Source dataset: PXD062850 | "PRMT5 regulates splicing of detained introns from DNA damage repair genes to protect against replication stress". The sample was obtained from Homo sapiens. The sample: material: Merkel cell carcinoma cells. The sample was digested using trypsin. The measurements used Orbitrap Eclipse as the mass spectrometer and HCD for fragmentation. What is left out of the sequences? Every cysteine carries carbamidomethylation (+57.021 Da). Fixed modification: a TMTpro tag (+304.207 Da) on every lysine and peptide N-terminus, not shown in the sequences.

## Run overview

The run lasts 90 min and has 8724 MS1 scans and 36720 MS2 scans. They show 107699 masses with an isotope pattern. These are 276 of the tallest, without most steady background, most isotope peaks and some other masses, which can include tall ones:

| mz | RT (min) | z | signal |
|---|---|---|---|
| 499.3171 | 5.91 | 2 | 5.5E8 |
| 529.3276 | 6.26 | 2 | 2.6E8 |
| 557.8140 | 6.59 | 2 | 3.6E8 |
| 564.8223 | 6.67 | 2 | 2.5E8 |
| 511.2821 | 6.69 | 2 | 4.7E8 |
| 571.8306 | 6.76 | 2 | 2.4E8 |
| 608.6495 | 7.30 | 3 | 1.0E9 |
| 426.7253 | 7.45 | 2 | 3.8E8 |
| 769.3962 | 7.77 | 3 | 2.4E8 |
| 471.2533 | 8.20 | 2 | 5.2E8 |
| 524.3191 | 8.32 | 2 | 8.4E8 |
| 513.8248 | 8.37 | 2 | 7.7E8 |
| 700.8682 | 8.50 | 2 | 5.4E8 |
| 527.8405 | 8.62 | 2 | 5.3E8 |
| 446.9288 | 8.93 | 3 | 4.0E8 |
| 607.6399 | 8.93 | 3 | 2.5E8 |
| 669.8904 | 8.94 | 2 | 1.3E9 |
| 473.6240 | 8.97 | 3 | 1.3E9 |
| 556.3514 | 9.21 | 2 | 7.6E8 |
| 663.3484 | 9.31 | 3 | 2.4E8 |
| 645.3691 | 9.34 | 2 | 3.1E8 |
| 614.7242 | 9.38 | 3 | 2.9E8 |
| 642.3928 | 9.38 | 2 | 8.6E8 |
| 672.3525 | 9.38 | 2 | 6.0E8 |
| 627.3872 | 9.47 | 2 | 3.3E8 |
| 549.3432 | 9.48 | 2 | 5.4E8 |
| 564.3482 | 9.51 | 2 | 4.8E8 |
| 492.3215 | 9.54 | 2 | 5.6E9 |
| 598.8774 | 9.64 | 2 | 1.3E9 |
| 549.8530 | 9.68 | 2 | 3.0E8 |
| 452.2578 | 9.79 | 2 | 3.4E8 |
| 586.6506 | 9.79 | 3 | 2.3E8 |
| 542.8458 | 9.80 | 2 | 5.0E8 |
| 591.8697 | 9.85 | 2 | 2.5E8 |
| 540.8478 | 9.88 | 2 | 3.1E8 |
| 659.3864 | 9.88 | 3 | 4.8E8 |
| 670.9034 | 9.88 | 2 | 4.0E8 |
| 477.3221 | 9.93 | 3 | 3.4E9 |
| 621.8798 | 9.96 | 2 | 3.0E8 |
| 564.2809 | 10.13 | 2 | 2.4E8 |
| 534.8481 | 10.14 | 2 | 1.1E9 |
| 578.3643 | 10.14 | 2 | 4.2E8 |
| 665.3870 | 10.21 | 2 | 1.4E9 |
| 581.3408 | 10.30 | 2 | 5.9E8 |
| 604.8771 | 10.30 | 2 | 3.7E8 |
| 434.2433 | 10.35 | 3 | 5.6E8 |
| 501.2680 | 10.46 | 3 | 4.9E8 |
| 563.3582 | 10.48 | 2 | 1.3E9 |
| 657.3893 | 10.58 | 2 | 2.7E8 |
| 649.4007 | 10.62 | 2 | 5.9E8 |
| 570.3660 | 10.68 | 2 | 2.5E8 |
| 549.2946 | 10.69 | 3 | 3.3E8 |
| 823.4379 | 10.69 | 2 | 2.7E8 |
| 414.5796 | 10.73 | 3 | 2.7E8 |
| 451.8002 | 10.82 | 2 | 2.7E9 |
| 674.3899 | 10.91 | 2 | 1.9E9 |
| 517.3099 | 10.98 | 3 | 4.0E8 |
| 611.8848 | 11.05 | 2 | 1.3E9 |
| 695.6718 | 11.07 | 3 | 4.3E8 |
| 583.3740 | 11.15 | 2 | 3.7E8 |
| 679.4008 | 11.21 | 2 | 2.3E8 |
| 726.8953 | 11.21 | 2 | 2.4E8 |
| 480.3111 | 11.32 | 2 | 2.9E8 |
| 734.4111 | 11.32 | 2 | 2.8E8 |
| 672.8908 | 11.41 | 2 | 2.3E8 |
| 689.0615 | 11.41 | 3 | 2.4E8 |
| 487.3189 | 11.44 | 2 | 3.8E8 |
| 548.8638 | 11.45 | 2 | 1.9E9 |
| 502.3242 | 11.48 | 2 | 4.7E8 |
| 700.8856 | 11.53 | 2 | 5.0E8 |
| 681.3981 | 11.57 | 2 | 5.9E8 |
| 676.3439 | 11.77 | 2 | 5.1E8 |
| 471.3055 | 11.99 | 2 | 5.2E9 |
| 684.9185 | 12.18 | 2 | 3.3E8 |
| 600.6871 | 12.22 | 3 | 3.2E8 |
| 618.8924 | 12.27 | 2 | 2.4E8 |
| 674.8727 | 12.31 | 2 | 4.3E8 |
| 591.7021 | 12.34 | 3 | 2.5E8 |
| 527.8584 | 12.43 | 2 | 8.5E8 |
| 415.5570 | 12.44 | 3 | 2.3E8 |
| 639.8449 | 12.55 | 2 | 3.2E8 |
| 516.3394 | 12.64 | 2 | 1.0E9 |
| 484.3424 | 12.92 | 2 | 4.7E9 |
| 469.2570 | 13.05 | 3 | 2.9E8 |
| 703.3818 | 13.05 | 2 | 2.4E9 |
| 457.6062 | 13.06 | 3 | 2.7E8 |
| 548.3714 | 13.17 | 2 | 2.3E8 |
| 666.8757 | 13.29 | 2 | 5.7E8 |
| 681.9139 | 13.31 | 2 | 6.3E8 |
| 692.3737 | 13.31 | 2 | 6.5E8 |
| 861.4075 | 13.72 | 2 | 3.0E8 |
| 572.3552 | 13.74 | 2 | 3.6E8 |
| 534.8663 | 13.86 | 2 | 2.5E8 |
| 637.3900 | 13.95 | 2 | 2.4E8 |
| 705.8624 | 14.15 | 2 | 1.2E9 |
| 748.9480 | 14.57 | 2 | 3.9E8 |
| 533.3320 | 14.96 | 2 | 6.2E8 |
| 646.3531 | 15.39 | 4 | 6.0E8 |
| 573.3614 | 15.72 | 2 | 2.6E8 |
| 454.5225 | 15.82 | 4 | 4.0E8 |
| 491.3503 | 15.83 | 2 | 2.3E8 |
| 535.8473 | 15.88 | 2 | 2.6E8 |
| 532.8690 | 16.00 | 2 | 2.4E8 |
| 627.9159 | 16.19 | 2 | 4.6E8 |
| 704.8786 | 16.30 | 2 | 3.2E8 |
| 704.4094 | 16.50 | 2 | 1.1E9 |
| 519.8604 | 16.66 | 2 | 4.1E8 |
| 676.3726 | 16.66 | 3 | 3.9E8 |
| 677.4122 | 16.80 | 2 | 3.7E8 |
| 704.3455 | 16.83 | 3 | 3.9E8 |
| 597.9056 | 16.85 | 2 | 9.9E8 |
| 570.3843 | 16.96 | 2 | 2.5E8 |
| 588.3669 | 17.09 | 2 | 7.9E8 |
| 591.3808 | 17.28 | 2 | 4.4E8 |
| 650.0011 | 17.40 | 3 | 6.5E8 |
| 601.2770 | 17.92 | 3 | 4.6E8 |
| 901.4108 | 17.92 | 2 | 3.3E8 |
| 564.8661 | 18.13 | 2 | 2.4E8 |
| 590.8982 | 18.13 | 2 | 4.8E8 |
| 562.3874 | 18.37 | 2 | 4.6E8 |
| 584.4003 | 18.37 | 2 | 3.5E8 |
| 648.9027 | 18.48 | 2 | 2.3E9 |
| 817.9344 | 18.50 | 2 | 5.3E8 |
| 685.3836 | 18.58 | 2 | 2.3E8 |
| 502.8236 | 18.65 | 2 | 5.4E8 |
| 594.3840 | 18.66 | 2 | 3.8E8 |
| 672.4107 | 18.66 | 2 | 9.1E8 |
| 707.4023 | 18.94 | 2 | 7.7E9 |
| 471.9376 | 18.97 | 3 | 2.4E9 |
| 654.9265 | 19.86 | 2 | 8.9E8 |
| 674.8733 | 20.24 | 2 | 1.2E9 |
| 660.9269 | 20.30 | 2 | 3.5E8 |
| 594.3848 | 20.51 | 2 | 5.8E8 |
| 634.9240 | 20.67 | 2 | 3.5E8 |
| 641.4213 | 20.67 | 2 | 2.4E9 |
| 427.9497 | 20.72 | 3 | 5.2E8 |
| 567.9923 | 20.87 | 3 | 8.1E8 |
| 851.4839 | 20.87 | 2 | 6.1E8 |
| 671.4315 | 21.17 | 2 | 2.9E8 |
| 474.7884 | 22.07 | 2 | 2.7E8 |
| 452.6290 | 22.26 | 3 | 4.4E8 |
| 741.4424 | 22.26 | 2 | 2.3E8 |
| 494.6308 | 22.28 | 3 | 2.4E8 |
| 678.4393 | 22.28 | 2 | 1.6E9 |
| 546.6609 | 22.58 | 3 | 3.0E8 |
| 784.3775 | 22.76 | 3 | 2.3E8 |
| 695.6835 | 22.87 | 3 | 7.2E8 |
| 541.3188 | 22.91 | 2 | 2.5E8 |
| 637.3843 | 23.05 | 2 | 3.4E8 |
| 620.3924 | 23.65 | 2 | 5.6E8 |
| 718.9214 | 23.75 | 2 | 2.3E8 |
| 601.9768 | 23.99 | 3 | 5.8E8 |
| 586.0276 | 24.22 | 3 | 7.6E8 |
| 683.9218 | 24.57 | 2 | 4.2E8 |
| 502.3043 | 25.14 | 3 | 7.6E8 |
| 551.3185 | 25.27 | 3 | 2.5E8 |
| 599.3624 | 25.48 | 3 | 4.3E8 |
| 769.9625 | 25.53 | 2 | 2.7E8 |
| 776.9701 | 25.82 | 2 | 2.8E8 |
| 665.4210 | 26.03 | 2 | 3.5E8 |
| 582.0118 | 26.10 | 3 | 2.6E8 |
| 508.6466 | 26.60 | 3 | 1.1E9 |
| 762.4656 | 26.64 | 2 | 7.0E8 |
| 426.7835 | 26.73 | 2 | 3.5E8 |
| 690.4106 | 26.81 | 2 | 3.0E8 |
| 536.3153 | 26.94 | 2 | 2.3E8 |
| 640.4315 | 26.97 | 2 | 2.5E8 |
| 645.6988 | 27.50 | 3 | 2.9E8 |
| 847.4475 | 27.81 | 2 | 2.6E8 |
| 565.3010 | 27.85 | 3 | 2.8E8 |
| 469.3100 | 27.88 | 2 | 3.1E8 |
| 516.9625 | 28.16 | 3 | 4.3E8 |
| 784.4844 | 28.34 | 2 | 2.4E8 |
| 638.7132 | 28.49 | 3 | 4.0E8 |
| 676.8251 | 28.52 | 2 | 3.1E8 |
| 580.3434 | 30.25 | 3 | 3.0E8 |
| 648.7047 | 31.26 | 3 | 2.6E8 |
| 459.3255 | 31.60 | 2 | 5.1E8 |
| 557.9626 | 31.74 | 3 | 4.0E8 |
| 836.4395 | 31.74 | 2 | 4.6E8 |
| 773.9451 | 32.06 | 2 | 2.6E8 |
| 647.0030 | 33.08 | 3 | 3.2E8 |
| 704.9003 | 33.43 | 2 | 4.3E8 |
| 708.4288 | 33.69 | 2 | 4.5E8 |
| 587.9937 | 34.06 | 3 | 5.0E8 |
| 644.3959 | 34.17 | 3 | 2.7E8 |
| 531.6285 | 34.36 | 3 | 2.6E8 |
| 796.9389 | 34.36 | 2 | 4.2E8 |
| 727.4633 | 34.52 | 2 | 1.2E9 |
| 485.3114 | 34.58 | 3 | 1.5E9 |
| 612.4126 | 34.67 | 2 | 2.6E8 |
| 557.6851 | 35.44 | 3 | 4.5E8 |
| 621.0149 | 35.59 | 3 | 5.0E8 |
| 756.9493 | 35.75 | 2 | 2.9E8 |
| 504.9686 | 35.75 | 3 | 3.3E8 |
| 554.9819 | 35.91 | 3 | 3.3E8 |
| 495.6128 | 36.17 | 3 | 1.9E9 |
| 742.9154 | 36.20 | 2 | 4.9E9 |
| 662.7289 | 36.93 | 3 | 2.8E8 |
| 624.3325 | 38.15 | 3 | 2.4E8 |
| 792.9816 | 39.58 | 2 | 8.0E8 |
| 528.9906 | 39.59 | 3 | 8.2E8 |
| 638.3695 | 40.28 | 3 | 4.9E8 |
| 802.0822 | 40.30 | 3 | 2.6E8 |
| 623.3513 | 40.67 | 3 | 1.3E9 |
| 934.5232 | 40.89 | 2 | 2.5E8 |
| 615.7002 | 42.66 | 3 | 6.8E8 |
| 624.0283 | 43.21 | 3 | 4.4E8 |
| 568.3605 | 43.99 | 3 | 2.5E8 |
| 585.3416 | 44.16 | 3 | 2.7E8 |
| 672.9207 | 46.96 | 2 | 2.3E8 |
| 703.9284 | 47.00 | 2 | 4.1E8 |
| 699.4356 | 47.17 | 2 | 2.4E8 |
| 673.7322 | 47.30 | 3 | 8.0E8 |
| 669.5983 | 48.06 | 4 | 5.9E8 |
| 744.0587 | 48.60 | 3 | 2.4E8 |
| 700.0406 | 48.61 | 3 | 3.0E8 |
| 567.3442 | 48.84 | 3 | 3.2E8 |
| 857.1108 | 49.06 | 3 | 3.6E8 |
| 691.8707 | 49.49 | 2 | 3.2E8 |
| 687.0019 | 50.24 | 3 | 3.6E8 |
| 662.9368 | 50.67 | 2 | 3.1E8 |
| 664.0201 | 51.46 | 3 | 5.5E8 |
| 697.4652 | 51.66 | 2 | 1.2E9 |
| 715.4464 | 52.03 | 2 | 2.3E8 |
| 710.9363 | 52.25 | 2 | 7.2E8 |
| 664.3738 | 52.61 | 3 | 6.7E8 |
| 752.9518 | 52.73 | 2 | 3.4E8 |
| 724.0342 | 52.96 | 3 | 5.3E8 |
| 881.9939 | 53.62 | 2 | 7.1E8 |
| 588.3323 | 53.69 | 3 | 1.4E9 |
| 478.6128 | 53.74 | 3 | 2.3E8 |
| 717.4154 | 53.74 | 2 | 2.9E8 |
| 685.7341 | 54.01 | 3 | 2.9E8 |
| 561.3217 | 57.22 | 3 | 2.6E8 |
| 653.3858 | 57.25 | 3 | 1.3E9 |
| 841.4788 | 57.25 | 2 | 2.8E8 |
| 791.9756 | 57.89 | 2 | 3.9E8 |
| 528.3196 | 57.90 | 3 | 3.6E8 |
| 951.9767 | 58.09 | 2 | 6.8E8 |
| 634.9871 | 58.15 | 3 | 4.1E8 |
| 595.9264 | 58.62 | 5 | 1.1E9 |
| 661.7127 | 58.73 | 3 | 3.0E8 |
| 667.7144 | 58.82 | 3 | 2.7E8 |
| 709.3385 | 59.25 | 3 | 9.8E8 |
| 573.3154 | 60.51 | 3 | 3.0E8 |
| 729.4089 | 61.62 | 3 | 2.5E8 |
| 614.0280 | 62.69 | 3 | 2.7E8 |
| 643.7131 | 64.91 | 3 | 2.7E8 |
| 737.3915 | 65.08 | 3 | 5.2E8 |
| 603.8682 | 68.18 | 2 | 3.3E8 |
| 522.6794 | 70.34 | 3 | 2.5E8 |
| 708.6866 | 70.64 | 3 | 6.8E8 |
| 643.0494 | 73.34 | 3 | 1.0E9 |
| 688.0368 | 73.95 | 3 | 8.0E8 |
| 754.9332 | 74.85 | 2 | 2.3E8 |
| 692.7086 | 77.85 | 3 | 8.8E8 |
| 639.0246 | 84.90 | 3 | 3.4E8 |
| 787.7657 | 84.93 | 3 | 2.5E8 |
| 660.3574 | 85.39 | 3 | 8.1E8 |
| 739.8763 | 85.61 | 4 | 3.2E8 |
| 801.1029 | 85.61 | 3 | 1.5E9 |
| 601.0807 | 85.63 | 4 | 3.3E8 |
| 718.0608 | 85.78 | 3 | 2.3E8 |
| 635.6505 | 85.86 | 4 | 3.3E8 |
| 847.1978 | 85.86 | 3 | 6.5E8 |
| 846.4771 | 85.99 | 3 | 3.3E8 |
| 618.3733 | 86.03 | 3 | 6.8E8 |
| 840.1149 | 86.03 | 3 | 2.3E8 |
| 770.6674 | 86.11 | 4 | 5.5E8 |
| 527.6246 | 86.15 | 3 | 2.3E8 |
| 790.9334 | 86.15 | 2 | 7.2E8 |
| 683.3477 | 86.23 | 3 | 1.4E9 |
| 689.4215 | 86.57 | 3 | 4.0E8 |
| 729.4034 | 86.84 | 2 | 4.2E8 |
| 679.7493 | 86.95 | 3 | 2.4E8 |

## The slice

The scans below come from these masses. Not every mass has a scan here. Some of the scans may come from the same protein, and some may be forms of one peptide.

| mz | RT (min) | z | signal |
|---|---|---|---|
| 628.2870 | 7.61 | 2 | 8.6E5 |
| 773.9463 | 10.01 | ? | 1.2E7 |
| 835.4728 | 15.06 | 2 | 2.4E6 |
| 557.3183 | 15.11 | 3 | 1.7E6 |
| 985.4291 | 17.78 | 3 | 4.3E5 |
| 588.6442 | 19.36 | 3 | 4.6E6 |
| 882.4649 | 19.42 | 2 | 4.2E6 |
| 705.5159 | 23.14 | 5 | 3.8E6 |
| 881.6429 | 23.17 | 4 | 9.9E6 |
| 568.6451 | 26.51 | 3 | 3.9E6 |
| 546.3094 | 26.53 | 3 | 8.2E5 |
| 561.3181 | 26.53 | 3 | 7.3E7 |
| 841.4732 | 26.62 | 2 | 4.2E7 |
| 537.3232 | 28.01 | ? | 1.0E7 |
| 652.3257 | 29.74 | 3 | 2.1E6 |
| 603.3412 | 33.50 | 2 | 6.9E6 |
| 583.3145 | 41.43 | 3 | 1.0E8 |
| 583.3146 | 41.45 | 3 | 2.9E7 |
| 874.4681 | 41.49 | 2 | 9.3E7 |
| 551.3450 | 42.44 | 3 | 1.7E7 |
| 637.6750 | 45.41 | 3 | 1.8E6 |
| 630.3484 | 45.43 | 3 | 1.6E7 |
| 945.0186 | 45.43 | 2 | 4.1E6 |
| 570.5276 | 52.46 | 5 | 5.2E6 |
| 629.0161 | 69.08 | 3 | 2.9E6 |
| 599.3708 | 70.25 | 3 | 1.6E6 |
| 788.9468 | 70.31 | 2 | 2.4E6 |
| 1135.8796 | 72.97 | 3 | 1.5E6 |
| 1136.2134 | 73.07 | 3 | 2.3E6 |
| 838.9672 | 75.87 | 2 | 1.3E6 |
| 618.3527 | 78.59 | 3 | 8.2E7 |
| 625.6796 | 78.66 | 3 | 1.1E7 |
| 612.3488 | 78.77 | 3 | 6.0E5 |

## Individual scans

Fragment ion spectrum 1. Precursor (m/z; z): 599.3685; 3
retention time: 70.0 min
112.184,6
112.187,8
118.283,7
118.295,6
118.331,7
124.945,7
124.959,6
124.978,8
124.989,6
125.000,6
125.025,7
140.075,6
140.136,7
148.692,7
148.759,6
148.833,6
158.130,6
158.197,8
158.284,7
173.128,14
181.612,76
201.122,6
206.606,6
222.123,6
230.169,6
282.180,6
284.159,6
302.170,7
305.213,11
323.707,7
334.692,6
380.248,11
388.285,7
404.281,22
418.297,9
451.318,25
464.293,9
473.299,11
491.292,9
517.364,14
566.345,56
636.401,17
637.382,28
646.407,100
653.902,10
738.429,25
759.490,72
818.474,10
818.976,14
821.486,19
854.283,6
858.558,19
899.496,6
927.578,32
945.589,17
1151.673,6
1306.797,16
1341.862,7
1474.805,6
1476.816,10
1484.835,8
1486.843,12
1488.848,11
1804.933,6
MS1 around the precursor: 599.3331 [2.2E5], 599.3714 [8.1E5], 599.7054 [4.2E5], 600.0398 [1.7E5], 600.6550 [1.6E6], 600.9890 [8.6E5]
Matched peaks:
internal SI-CO 173.128
internal SI 201.122
internal SIT-H2O 284.159
internal SIT 302.170
tag ion 305.213
b1 404.281
y1 451.318
b2 517.364
y2 566.345
y3 637.382
b3 646.407
y4 738.429
b4 759.490
b5 858.558
b6-H2O 927.578
b6 945.589
Candidate: VLELVSITAN(deam)K (firm)
Source protein: Serine hydroxymethyltransferase, mitochondrial (SHMT2, P34897)

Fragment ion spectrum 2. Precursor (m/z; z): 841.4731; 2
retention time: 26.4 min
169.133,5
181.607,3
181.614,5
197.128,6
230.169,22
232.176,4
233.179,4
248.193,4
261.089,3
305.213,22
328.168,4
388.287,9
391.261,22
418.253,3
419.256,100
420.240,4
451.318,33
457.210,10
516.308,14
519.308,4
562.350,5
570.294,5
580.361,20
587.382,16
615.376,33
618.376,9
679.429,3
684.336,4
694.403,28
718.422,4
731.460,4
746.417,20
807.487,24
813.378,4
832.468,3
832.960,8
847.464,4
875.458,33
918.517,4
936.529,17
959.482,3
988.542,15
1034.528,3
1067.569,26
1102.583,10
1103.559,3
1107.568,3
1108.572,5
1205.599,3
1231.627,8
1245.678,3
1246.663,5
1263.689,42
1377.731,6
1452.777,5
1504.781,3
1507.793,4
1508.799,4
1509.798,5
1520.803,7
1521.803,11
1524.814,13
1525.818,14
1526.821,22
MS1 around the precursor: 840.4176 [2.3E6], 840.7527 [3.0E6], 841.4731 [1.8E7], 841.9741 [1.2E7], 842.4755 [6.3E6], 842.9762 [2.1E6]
Matched peaks:
internal PV-CO 169.133
internal PV 197.128
internal ME 261.089
tag ion 305.213
internal PVM 328.168
a1 391.261
b1 419.256
y1 451.318
internal PVME 457.210
b2 516.308
y2-H2O 562.350
internal PVMEL 570.294
y2 580.361
a3 587.382
b3 615.376
internal PVMELN 684.336
y3 694.403
a4 718.422
b4 746.417
y4 807.487
p-H2O 2+ 832.468
p-NH3 2+ 832.960
a5 847.464
b5 875.458
y5-H2O 918.517
y5 936.529
b6 988.542
y6 1067.569
b7 1102.583
b8 1231.627
y8-H2O 1245.678
y8-NH3 1246.663
y8 1263.689
Candidate: NPVMELNEK (firm)
Source protein: Interleukin enhancer-binding factor 3 (ILF3, Q12906) (or a close relative)

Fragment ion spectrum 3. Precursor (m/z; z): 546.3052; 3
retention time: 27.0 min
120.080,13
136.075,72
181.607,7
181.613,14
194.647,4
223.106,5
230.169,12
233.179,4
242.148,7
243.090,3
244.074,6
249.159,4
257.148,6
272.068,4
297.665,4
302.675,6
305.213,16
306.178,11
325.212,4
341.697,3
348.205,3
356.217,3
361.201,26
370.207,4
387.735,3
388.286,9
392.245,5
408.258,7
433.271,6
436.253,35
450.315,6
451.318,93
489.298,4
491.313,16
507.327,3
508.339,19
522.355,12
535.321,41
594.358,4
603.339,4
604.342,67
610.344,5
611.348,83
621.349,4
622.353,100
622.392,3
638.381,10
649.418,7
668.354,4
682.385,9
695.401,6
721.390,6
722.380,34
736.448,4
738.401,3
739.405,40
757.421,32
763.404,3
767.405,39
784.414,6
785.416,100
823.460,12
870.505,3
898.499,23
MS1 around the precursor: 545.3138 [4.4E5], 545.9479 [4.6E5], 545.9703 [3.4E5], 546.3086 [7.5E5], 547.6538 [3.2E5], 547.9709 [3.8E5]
Matched peaks:
Y immonium 136.075
internal IQ 242.148
y2-NH3 2+ 297.665
tag ion 305.213
y2 2+ 306.178
y3 2+ 370.207
a1 408.258
b1 436.253
y1 451.318
a2 507.327
b2 535.321
a3 594.358
b3-H2O 604.342
y2 611.348
b3 622.353
y3-H2O 721.390
y3-NH3 722.380
y3 739.405
a4 757.421
b4-H2O 767.405
b4 785.416
a5 870.505
b5 898.499
Candidate: MVSYIQCK (firm)
Source protein: Ubiquitin carboxyl-terminal hydrolase 7 (USP7, Q93009)

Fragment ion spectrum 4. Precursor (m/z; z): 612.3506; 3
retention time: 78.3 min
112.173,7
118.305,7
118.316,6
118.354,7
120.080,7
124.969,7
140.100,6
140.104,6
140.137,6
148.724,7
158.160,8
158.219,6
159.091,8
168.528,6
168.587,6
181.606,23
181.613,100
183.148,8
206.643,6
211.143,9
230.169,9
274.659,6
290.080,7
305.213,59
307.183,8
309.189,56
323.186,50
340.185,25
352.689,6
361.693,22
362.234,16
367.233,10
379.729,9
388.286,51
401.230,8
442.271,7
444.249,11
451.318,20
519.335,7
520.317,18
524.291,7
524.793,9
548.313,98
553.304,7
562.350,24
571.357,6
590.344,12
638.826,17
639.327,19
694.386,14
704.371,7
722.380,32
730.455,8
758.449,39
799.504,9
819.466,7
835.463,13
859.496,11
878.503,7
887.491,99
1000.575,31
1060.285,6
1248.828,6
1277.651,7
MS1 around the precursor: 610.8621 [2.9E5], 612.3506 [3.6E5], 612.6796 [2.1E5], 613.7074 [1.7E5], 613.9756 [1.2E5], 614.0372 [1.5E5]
Matched peaks:
W immonium 159.091
tag ion 305.213
internal PLE 340.185
y3-H2O 2+ 352.689
y3 2+ 361.693
b1 362.234
y1 451.318
a2 520.317
b2 548.313
y2 562.350
y3-H2O 704.371
y3 722.380
a4 730.455
b4 758.449
y4 835.463
a5 859.496
b5 887.491
b6 1000.575
Candidate: GWPLELLCE(-h2o)K (tentative); else GWPLELICE(-h2o)K (speculative)
Source protein: Interleukin enhancer-binding factor 3 (ILF3, Q12906) (or a close relative)

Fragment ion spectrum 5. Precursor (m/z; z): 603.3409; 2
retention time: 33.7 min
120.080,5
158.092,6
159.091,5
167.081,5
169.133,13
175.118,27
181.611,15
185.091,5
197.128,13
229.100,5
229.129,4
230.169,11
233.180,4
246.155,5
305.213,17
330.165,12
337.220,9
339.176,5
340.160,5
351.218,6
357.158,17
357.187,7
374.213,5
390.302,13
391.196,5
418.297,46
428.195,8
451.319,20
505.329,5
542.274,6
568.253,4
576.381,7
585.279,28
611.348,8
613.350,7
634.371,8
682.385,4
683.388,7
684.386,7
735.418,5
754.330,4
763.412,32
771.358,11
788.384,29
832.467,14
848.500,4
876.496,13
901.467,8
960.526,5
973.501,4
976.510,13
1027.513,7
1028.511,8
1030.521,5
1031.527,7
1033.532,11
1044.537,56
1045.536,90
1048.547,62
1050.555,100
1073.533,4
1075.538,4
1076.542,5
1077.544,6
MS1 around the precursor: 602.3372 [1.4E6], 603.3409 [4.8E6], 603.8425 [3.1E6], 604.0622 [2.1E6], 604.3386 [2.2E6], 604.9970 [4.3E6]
Matched peaks:
y1-NH3 158.092
W immonium 159.091
y1 175.118
y2-NH3 229.129
y2 246.155
tag ion 305.213
internal PMQ 357.158
y3-NH3 357.187
y3 374.213
a1 390.302
b1 418.297
internal PMQA 428.195
a2 576.381
y5-NH3 585.279
y6-NH3 771.358
y6 788.384
b4 832.467
b5 960.526
Candidate: LWPMQAR (good)
Source protein: Ubiquitin carboxyl-terminal hydrolase 7 (USP7, Q93009)

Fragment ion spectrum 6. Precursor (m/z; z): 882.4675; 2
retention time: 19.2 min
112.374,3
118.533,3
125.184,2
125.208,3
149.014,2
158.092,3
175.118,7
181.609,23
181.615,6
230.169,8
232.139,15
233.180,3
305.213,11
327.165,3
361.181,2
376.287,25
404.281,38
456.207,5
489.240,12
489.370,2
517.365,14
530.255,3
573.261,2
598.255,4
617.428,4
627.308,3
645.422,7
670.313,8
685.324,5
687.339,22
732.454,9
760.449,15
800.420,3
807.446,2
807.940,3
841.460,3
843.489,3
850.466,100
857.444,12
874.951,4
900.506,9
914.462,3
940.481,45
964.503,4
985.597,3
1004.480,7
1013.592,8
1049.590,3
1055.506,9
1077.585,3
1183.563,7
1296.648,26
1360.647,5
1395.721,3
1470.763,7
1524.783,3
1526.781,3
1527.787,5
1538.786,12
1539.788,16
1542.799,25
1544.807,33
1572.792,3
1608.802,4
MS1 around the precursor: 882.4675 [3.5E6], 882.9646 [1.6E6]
Matched peaks:
y1-NH3 158.092
y1 175.118
y2 232.139
tag ion 305.213
internal PTGA 327.165
y3 361.181
a1 376.287
b1 404.281
internal PTGAE 456.207
y5 489.240
a2 489.370
b2 517.365
y6-NH3 573.261
a3 617.428
b3 645.422
y7-NH3 670.313
y7 687.339
a4 732.454
b4 760.449
y8 800.420
b5-CH4SO 843.489
p-CH4SO 2+ 850.466
y9 857.444
b6-CH4SO 900.506
y10-CH4SO 940.481
b6 964.503
y10 1004.480
b7-CH4SO 1013.592
a7 1049.590
y11-CH4SO 1055.506
b7 1077.585
y12-CH4SO 1183.563
y13-CH4SO 1296.648
y13 1360.647
b13-NH3 1572.792
Candidate: VLQDM(ox)GLPTGAEGR (firm)
Source protein: Interleukin enhancer-binding factor 3 (ILF3, Q12906)

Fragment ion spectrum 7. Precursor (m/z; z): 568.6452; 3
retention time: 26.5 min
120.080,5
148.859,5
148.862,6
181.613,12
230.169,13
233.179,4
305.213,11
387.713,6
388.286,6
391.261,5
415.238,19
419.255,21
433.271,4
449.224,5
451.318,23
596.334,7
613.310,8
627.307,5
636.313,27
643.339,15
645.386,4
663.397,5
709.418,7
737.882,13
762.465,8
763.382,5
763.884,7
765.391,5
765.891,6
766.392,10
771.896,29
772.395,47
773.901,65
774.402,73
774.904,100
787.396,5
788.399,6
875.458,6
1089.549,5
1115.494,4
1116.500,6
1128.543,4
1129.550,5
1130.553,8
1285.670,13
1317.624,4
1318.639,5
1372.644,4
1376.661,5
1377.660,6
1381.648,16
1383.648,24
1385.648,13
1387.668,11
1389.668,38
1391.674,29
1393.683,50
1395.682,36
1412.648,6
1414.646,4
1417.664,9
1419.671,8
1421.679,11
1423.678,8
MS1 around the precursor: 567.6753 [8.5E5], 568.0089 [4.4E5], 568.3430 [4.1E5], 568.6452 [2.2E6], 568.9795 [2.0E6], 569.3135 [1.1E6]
Matched peaks: no assignments
Candidate: no peptide assigned

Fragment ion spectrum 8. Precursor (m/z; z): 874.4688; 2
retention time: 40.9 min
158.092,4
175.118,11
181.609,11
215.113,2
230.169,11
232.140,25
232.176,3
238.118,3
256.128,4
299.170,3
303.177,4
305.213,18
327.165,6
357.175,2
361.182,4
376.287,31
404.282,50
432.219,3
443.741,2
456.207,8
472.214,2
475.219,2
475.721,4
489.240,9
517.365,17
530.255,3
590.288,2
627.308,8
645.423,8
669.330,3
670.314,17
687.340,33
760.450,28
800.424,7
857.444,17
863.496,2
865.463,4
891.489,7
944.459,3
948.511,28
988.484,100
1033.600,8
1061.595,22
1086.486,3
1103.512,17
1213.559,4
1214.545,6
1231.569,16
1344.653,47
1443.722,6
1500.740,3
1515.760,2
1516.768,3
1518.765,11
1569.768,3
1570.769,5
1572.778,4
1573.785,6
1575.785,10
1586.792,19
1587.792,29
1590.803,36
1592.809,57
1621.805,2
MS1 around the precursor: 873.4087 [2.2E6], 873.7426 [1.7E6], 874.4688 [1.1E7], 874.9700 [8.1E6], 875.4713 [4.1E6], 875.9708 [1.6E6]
Relative to scan 6, the neutral mass is about 16.00 Da lighter. The peaks in common include that scan's b4, y1, y2, y3, y5, y7, y8 and y9. Shifted by that mass: that scan's b6 to 948.511, b7 to 1061.595, y10 to 988.484, y13 to 1344.653.
Matched peaks:
y1-NH3 158.092
y1 175.118
y2-NH3 215.113
y2 232.140
internal PTG-H2O 238.118
internal PTG 256.128
tag ion 305.213
internal PTGA 327.165
internal LQD 357.175
y3 361.182
a1 376.287
b1 404.282
y4 432.219
internal PTGAE 456.207
y5-NH3 472.214
y5 489.240
b2 517.365
y6 590.288
b3 645.423
y7-H2O 669.330
y7-NH3 670.314
y7 687.340
b4 760.450
y8 800.424
y9 857.444
a5 863.496
p-H2O 2+ 865.463
b5 891.489
b6 948.511
y10 988.484
a7 1033.600
b7 1061.595
y11-NH3 1086.486
y11 1103.512
y12-H2O 1213.559
y12-NH3 1214.545
y12 1231.569
y13 1344.653
Candidate: VLQDMGLPTGAEGR (firm)
Source protein: Interleukin enhancer-binding factor 3 (ILF3, Q12906)

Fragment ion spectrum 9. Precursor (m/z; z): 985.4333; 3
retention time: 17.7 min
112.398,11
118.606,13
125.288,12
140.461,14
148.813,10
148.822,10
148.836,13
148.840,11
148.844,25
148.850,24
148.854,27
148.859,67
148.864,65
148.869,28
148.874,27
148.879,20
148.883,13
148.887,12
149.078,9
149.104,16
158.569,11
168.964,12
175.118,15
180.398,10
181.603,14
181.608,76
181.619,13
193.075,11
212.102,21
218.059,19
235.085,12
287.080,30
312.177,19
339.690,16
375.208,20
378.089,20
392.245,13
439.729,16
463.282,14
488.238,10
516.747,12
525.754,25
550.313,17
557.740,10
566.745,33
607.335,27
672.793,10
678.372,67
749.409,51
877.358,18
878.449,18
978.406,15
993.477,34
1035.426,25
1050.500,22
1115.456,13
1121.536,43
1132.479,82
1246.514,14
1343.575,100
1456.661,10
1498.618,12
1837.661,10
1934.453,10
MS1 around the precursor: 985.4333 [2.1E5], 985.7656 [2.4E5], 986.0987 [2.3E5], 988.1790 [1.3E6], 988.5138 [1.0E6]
Matched peaks:
y1 175.118
internal PN 212.102
internal CG 218.059
y2 312.177
internal CGC 378.089
b1 392.245
b2 463.282
b3 550.313
y9-H2O 2+ 557.740
y9 2+ 566.745
b4 607.335
b5 678.372
b6 749.409
y6 877.358
b7 878.449
y7 978.406
b8 993.477
y8 1035.426
b9 1050.500
y9-NH3 1115.456
b10 1121.536
y9 1132.479
y10 1246.514
y11 1343.575
y12 1456.661
b13 1498.618
Candidate: SASGAAEDGACGCLPNPGTFEECHR (firm)
Source protein: Mitochondrial import receptor subunit TOM40 homolog (TOMM40, O96008)

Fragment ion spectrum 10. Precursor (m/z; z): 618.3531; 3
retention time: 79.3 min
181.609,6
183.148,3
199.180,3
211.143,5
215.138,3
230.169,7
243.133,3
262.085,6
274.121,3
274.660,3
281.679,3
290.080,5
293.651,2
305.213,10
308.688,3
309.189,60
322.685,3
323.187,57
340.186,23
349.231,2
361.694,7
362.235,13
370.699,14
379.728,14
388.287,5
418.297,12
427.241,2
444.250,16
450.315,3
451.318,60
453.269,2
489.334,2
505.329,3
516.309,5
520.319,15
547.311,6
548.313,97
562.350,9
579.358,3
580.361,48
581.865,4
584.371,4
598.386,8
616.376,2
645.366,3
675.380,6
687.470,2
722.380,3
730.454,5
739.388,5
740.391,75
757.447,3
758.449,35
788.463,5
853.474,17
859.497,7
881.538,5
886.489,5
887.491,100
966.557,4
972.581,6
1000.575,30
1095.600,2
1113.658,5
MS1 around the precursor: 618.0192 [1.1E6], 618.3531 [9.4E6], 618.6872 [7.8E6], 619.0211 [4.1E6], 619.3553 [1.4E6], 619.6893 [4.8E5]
Matched peaks:
internal PL-CO 183.148
internal PL 211.143
internal LE-CO 215.138
internal LE 243.133
internal CE-CO 262.085
internal LC 274.121
y2-H2O 2+ 281.679
internal CE 290.080
tag ion 305.213
internal PLE 340.186
y3-H2O 2+ 361.694
b1 362.235
y3 2+ 370.699
y4 2+ 427.241
y1 451.318
internal PLEL 453.269
a2 520.319
b2 548.313
y2-H2O 562.350
y2 580.361
b3 645.366
y3-H2O 722.380
a4 730.454
y3 740.391
b4 758.449
y4 853.474
a5 859.497
b5 887.491
y5 966.557
a6 972.581
b6 1000.575
y6 1095.600
b7 1113.658
Candidate: GWPLELLCEK (fair); else GWPLELICEK (speculative)
Source protein: Interleukin enhancer-binding factor 3 (ILF3, Q12906) (or a close relative)

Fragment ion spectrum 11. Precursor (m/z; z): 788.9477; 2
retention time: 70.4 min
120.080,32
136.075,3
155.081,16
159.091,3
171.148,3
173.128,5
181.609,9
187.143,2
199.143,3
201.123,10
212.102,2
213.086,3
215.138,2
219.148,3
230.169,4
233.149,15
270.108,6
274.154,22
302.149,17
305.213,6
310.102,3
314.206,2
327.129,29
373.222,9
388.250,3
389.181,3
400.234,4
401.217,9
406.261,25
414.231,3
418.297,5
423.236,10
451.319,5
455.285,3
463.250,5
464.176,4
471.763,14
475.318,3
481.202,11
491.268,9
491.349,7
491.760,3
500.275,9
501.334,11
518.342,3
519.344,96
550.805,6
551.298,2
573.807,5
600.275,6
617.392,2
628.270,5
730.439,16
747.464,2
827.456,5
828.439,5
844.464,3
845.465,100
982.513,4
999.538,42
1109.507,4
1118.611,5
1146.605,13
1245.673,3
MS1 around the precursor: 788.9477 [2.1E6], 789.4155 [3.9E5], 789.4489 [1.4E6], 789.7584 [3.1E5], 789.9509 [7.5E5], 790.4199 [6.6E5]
Matched peaks:
F immonium 120.080
internal PG 155.081
internal VV-CO 171.148
internal VT-CO 173.128
internal VV 199.143
internal VT 201.123
internal PN 212.102
internal DP 213.086
y2-H2O 215.138
y2 233.149
internal DPG 270.108
internal PGF 302.149
tag ion 305.213
y3-H2O 314.206
internal PND 327.129
internal PGFV 401.217
b1 406.261
internal PNDPG 481.202
a2 491.349
b2-H2O 501.334
b2 519.344
internal PNDPGF 628.270
b4 730.439
b5-H2O 827.456
b5-NH3 828.439
b5 845.465
b7-NH3 982.513
b7 999.538
a8 1118.611
b8 1146.605
b9 1245.673
Candidate: TIPNDPGFVVTL (firm)
Source protein: Ubiquitin carboxyl-terminal hydrolase 7 (USP7, Q93009)

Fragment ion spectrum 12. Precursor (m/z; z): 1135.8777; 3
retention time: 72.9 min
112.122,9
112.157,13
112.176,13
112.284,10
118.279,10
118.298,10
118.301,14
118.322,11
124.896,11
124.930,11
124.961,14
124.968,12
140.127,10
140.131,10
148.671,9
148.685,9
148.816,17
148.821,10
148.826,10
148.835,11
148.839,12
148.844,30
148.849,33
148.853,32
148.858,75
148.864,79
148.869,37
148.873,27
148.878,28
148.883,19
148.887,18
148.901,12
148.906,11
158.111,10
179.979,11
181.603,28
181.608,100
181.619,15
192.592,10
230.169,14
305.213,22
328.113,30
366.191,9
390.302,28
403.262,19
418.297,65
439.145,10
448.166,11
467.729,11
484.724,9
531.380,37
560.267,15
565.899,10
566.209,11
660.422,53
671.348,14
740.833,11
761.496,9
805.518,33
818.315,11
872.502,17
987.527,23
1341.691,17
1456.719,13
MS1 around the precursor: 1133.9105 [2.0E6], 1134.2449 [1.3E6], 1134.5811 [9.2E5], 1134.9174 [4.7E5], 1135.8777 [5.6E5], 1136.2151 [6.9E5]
Matched peaks:
tag ion 305.213
internal PDD 328.113
a1 390.302
y4 2+ 403.262
b1 418.297
b2 531.380
b3 660.422
y8 2+ 671.348
y4 805.518
b5 872.502
b6 987.527
y8 1341.691
y9 1456.719
Candidate: ILEPDDFLDDLDDEDYEEDTPKR (good)
Source protein: Zinc finger protein ubi-d4 (DPF2, Q92785)

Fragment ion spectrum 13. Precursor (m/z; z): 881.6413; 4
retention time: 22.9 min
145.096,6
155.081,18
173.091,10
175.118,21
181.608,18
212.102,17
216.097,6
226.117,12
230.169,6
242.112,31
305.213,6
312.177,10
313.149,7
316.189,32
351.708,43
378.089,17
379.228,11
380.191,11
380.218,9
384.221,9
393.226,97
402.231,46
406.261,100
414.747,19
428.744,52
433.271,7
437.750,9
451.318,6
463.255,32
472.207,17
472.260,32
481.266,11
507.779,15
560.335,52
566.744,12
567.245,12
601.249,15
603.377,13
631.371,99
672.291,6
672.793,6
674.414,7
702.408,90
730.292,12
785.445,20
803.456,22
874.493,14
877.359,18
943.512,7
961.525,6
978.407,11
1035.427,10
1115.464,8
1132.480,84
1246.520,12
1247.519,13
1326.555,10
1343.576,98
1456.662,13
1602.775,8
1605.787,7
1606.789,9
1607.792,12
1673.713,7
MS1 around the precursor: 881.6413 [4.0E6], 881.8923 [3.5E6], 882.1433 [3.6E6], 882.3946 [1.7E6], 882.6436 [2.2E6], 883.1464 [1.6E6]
Relative to scan 9, the neutral mass is about 569.26 Da heavier. The peaks in common include that scan's y6, y7, y8, y9, y9 2+, y10, y11 and y12. Moved by the same mass: that scan's b1 to 961.525 (b8 here).
Matched peaks:
internal AT-CO 145.096
internal PG 155.081
internal AT 173.091
y1 175.118
internal PN 212.102
internal ASG 216.097
internal PGA 226.117
tag ion 305.213
y2 312.177
internal CGC 378.089
b1 406.261
y3 472.207
b3 560.335
y9 2+ 566.744
y9 2+ isotope 567.245
y4 601.249
a4 603.377
b4 631.371
y11 2+ 672.291
y11 2+ isotope 672.793
a5 674.414
b5 702.408
y5 730.292
b6-H2O 785.445
b6 803.456
b7 874.493
y6 877.359
b8-H2O 943.512
b8 961.525
y7 978.407
y8 1035.427
y9-NH3 1115.464
y9 1132.480
y10 1246.520
y10 isotope 1247.519
y11-NH3 1326.555
y11 1343.576
y12 1456.662
y14 1673.713
Candidate: TPGAATASASGAAEDGACGCLPNPGTFEECHR (firm)
Source protein: Mitochondrial import receptor subunit TOM40 homolog (TOMM40, O96008)

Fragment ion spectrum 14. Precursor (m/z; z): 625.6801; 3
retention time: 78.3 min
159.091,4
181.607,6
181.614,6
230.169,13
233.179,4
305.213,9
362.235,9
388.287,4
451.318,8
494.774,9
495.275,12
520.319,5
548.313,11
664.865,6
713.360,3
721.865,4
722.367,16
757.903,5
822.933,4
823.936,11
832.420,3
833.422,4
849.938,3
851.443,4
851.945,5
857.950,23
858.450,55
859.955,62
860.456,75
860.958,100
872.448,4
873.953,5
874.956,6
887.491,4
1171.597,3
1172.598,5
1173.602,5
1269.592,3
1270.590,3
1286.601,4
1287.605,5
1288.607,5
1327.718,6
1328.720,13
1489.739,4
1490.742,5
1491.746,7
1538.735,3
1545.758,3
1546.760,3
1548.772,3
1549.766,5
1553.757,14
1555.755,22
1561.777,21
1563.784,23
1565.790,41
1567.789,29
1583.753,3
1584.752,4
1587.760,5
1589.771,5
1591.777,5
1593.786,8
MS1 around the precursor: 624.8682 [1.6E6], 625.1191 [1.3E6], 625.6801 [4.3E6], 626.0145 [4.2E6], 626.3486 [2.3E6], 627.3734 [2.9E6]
Matched peaks: no assignments
Candidate: none found

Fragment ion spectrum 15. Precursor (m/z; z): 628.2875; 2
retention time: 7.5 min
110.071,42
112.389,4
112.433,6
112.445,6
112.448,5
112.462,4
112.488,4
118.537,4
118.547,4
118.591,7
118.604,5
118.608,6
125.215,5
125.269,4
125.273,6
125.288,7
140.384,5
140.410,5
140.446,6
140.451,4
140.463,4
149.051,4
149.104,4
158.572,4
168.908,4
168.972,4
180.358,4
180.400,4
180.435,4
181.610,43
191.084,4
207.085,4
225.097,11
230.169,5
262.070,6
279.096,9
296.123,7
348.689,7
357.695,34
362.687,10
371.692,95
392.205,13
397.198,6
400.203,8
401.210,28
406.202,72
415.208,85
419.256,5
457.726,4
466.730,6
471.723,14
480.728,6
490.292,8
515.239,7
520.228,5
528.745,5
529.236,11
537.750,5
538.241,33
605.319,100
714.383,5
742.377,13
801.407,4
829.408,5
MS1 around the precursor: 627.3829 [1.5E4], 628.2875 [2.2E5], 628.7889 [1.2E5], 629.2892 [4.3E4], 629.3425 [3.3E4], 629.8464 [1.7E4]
Matched peaks:
H immonium 110.071
internal HS-H2O 207.085
internal HS 225.097
y2-NH3 279.096
y2 296.123
b4-H2O 2+ 362.687
b4 2+ 371.692
b5-H2O 2+ 406.202
b5 2+ 415.208
b1 419.256
b6-H2O 2+ 471.723
b6 2+ 480.728
b2 490.292
b7-H2O 2+ 528.745
b7-NH3 2+ 529.236
b7 2+ 537.750
b3 605.319
a4 714.383
b4 742.377
b5 829.408
Candidate: NADHSMNY (firm)
Source protein: Interleukin enhancer-binding factor 3 (ILF3, Q12906)

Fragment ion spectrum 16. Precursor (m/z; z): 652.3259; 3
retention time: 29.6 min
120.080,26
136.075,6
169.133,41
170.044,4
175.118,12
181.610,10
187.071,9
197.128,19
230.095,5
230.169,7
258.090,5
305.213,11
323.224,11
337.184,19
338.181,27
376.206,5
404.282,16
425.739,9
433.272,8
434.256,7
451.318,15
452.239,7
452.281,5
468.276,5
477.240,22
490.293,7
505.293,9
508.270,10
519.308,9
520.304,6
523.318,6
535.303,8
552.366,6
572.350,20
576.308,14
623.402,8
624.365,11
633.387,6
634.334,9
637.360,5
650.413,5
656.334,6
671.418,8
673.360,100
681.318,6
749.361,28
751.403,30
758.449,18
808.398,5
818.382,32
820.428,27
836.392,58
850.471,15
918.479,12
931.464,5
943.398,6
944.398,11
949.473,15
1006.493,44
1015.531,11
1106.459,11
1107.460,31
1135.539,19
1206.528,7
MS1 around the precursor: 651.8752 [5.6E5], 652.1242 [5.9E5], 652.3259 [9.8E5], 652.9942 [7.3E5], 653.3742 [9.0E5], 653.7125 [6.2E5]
Matched peaks:
F immonium 120.080
internal PV-CO 169.133
y1 175.118
internal GE 187.071
internal PV 197.128
tag ion 305.213
y6 2+ 337.184
b1 404.282
y4 477.240
b2 519.308
y5 576.308
b3 634.334
y6-NH3 656.334
y6 673.360
b4 749.361
a5 808.398
b5-H2O 818.382
y7 820.428
b5 836.392
b6-H2O 931.464
b6 949.473
b7 1006.493
b8 1135.539
Candidate: VDDDSLGEFPVTNSR (firm)
Source protein: Zinc finger protein ubi-d4 (DPF2, Q92785)

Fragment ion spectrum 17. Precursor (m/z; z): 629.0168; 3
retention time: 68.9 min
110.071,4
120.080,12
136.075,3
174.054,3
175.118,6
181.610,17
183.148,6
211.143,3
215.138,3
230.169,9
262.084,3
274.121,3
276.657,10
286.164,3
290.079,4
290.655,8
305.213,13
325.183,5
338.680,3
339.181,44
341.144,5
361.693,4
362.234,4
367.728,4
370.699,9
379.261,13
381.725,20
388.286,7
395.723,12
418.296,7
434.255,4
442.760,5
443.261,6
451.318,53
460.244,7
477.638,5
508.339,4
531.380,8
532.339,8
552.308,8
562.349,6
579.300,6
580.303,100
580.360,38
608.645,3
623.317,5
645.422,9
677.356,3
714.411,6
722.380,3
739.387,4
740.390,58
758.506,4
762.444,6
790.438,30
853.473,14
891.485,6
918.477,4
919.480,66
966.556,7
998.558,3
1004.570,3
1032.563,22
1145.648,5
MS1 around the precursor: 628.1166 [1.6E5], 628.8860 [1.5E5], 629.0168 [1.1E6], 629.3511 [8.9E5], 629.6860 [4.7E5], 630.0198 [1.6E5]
Matched peaks:
internal PL-CO 183.148
internal PL 211.143
internal CE-CO 262.084
internal LC 274.121
internal CE 290.079
tag ion 305.213
y3-H2O 2+ 361.693
b1 362.234
y3 2+ 370.699
y1 451.318
a2 552.308
y2-H2O 562.349
b2 580.303
y2 580.360
b3 677.356
y3-H2O 722.380
y3 740.390
a4 762.444
b4 790.438
y4 853.473
a5 891.485
b5 919.480
y5 966.556
a6 1004.570
b6 1032.563
b7 1145.648
Candidate: GW(diox)PLELLCEK (tentative); else GW(diox)PLELICEK (speculative)
Source protein: Interleukin enhancer-binding factor 3 (ILF3, Q12906) (or a close relative)

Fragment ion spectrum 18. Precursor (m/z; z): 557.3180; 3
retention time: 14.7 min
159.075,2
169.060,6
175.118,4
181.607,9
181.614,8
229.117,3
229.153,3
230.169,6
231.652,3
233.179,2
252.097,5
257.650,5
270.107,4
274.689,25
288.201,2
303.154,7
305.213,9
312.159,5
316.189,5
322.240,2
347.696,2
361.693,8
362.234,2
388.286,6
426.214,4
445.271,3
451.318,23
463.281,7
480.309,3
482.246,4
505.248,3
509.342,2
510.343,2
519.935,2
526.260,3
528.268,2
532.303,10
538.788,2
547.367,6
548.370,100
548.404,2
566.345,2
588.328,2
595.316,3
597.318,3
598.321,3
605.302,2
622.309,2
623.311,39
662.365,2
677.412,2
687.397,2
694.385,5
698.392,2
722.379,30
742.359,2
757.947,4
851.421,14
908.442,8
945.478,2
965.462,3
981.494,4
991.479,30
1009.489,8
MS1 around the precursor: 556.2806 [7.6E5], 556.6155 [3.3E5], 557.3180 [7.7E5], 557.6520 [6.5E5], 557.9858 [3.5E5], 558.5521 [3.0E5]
Matched peaks:
internal GT 159.075
internal VE 229.117
y2 2+ 274.689
tag ion 305.213
b1 362.234
b2-H2O 445.271
y1 451.318
b2 463.281
y2 548.370
a3 595.316
b3-H2O 605.302
b3 623.311
a4 694.385
b4 722.379
b5 851.421
b6 908.442
a7 981.494
b7-H2O 991.479
b7 1009.489
Candidate: GTCVEGTIPK (firm)
Source protein: Ubiquitin carboxyl-terminal hydrolase 7 (USP7, Q93009)

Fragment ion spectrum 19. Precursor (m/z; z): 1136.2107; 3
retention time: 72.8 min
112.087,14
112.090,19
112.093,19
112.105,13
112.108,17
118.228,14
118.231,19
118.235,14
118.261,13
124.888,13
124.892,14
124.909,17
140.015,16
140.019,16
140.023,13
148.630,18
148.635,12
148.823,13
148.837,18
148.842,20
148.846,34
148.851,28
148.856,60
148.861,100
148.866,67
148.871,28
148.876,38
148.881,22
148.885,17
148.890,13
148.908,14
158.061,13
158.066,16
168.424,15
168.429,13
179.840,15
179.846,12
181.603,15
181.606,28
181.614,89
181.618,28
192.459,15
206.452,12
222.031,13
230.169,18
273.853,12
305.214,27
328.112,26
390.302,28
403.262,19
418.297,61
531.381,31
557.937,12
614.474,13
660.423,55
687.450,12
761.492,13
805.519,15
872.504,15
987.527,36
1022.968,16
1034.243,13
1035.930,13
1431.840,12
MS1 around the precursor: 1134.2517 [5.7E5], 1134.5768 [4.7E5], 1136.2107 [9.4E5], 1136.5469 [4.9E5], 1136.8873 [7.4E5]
Matched peaks:
R-NH3 immonium 112.087
tag ion 305.214
a1 390.302
y4 2+ 403.262
b1 418.297
b2 531.381
b3 660.423
y3-NH3 687.450
y4 805.519
b5 872.504
b6 987.527
Candidate: ILEPDDFLDDLDDEDYEEDTPKR with an M+1 precursor (fair)
Source protein: Zinc finger protein ubi-d4 (DPF2, Q92785), if the peptide is right

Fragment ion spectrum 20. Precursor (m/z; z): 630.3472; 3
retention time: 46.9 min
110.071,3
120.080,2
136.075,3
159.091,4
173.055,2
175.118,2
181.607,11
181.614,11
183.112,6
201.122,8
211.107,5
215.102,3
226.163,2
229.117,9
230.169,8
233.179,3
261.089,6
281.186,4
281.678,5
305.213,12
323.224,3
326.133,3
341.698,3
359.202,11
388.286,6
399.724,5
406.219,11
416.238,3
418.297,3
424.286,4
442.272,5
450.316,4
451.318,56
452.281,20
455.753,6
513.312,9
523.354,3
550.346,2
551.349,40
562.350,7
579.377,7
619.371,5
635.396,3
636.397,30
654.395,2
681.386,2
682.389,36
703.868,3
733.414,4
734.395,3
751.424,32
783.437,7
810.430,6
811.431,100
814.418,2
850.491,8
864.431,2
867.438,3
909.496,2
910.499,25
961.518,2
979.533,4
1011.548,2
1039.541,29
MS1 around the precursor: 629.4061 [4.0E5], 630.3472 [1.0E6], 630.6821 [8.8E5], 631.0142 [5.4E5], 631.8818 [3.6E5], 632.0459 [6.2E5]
Matched peaks:
F immonium 120.080
internal DG 173.055
internal EV-CO 201.122
internal EV-H2O 211.107
internal VD 215.102
y1 2+ 226.163
internal EV 229.117
internal ME 261.089
y2-NH3 2+ 281.678
tag ion 305.213
a1 424.286
y1 451.318
b1 452.281
a2 523.354
b2 551.349
y2-NH3 562.350
y2 579.377
y3-NH3 619.371
y3 636.397
a3 654.395
b3 682.389
y4-H2O 733.414
y4-NH3 734.395
y4 751.424
a4 783.437
b4 811.431
y5 850.491
b5 910.499
y6-H2O 961.518
y6 979.533
a6 1011.548
b6 1039.541
Candidate: FVMEVEVDGQK (firm)
Source protein: Interleukin enhancer-binding factor 3 (ILF3, Q12906) (or a close relative)

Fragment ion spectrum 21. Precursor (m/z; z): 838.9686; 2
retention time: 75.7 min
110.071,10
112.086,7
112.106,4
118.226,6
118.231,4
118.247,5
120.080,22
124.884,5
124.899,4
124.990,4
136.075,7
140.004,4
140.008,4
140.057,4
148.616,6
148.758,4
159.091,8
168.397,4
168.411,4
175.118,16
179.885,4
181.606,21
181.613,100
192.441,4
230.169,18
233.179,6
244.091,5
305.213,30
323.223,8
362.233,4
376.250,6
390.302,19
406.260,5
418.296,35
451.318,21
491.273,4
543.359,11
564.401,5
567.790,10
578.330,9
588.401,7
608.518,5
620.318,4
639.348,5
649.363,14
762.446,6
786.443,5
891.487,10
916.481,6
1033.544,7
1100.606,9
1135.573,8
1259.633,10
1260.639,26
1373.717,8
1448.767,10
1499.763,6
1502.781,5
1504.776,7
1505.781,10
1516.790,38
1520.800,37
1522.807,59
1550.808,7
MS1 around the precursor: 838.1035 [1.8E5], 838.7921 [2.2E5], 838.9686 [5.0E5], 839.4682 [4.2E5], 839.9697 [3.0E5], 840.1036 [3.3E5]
Matched peaks:
R-NH3 immonium 112.086
y1 175.118
tag ion 305.213
a1 390.302
b1 418.296
y5 543.359
b2 578.330
b3 649.363
b4 762.446
y7 786.443
b5 891.487
y11 1259.633
Candidate: ICALENELAALR (firm)
Source protein: Mitochondrial fission regulator 1 (MTFR1, Q15390)

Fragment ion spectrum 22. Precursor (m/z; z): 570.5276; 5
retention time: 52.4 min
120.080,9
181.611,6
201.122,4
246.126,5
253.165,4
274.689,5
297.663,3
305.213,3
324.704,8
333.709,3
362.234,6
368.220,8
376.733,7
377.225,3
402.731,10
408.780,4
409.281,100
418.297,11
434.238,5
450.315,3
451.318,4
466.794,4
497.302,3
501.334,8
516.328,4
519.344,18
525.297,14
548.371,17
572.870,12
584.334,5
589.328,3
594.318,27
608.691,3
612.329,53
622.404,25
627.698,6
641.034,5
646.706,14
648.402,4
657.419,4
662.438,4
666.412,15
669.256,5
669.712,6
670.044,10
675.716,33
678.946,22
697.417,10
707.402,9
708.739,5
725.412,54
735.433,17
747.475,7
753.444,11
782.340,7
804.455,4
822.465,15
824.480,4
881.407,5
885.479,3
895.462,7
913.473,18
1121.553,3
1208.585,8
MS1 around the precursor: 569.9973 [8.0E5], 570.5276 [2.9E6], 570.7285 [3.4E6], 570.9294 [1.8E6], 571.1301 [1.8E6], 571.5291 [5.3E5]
Matched peaks:
internal SL 201.122
y2 2+ 274.689
tag ion 305.213
b1 362.234
y4 2+ 409.281
y1 451.318
y5 2+ 466.794
a2 497.302
y6 2+ 516.328
b2 525.297
y2 548.371
y7 2+ 572.870
a3 584.334
b3-H2O 594.318
y13 3+ 608.691
b3 612.329
y8 2+ 622.404
y14 3+ 627.698
y15 3+ 646.706
y16 3+ 675.716
y9 2+ 678.946
a4 697.417
b4-H2O 707.402
y17 3+ 708.739
b4 725.412
y10 2+ 747.475
b5 824.480
Candidate: GYSLVSGGTDNHLVLVDLRPK (firm)
Source protein: Serine hydroxymethyltransferase, mitochondrial (SHMT2, P34897)

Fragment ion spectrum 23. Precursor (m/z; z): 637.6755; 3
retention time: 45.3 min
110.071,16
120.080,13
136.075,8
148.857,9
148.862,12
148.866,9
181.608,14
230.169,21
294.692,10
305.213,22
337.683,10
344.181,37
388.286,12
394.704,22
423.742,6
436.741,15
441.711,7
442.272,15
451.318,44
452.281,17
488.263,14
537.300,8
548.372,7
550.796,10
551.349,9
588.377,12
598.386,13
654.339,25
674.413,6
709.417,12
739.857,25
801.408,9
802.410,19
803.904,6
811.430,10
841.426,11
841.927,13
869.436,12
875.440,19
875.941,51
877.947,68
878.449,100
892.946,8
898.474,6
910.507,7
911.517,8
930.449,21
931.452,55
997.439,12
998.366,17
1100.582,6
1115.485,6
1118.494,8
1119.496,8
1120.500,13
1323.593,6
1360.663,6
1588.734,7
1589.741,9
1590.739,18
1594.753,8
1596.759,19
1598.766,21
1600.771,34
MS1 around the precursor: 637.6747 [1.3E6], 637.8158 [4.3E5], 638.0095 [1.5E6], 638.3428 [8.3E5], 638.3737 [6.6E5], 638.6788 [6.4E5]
Matched peaks:
F immonium 120.080
tag ion 305.213
y5 2+ 436.741
y1 451.318
b1 452.281
y7 2+ 550.796
b2 551.349
b4 811.430
b5 910.507
b5 isotope 911.517
y7 1100.582
y9 1360.663
Candidate: FVMEVEVDGQK plus a sodium ion in place of a proton (+21.982 Da), site not determined (tentative)
Source protein: Interleukin enhancer-binding factor 3 (ILF3, Q12906) (or a close relative), if the peptide is right

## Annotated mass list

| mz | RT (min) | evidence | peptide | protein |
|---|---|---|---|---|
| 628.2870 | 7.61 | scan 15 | NADHSMNY | ILF3 |
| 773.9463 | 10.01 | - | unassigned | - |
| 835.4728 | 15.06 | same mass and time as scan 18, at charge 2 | GTCVEGTIPK | USP7 |
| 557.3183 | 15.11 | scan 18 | GTCVEGTIPK | USP7 |
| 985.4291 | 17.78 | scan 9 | SASGAAEDGACGCLPNPGTFEECHR | TOMM40 |
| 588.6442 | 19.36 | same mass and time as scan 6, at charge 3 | VLQDM(ox)GLPTGAEGR | ILF3 |
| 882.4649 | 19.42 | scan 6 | VLQDM(ox)GLPTGAEGR | ILF3 |
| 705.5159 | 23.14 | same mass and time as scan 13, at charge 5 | TPGAATASASGAAEDGACGCLPNPGTFEECHR | TOMM40 |
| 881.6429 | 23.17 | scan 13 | TPGAATASASGAAEDGACGCLPNPGTFEECHR | TOMM40 |
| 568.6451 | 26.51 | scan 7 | unassigned | - |
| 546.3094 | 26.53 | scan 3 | MVSYIQCK | USP7 |
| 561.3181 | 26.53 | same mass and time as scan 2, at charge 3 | NPVMELNEK | ILF3 (or a close relative) |
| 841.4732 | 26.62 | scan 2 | NPVMELNEK | ILF3 (or a close relative) |
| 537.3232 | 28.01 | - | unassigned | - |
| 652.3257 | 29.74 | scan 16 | VDDDSLGEFPVTNSR | DPF2 |
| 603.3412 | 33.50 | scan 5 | LWPMQAR | USP7 |
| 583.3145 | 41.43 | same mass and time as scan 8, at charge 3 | VLQDMGLPTGAEGR | ILF3 |
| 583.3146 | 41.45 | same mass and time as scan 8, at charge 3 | VLQDMGLPTGAEGR | ILF3 |
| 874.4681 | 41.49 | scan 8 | VLQDMGLPTGAEGR | ILF3 |
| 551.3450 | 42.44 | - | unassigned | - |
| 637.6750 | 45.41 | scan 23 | FVMEVEVDGQK plus a sodium ion in place of a proton (+21.982 Da), site not determined (only a guess) | ILF3 (or a close relative), if the peptide is right |
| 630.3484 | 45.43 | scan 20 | FVMEVEVDGQK | ILF3 (or a close relative) |
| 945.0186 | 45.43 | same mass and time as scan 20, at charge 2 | FVMEVEVDGQK | ILF3 (or a close relative) |
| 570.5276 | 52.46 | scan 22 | GYSLVSGGTDNHLVLVDLRPK | SHMT2 |
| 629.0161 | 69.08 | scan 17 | GW(diox)PLELLCEK (I or L uncertain) | ILF3 (or a close relative) |
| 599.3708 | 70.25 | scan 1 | VLELVSITAN(deam)K | SHMT2 |
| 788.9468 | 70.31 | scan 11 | TIPNDPGFVVTL | USP7 |
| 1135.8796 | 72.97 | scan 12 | ILEPDDFLDDLDDEDYEEDTPKR | DPF2 |
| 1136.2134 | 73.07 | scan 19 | ILEPDDFLDDLDDEDYEEDTPKR with an M+1 precursor (uncertain) | DPF2, if the peptide is right |
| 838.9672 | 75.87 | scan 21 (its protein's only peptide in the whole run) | ICALENELAALR | MTFR1 (rests on one peptide) |
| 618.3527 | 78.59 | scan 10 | GWPLELLCEK (I or L uncertain) | ILF3 (or a close relative) |
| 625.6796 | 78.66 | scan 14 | unassigned | - |
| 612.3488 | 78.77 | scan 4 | GWPLELLCE(-h2o)K (I or L uncertain) | ILF3 (or a close relative) |

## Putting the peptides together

- Scans 1 and 22: 2 peptides of Serine hydroxymethyltransferase, mitochondrial (SHMT2, P34897). These scans cover residues 369-389 and 399-409 of its 504 residues.
- Scans 2, 4, 6, 8, 10, 15, 17 and 20: 5 peptides of Interleukin enhancer-binding factor 3 (ILF3, Q12906). These scans cover residues 248-257, 461-474, 527-535, 555-565 and 884-891 of its 894 residues. 3 of the peptides could also come from a close relative. Scan 23 may belong here too.
- Scans 3, 5, 11 and 18: 4 peptides of Ubiquitin carboxyl-terminal hydrolase 7 (USP7, Q93009). These scans cover residues 313-322, 328-335, 622-628 and 802-813 of its 1102 residues.
- Scans 9 and 13: 2 peptides of Mitochondrial import receptor subunit TOM40 homolog (TOMM40, O96008). These scans cover residues 57-88 of its 361 residues.
- Scans 12 and 16: 2 peptides of Zinc finger protein ubi-d4 (DPF2, Q92785). These scans cover residues 138-152 and 157-179 of its 391 residues. Scan 19 may belong here too.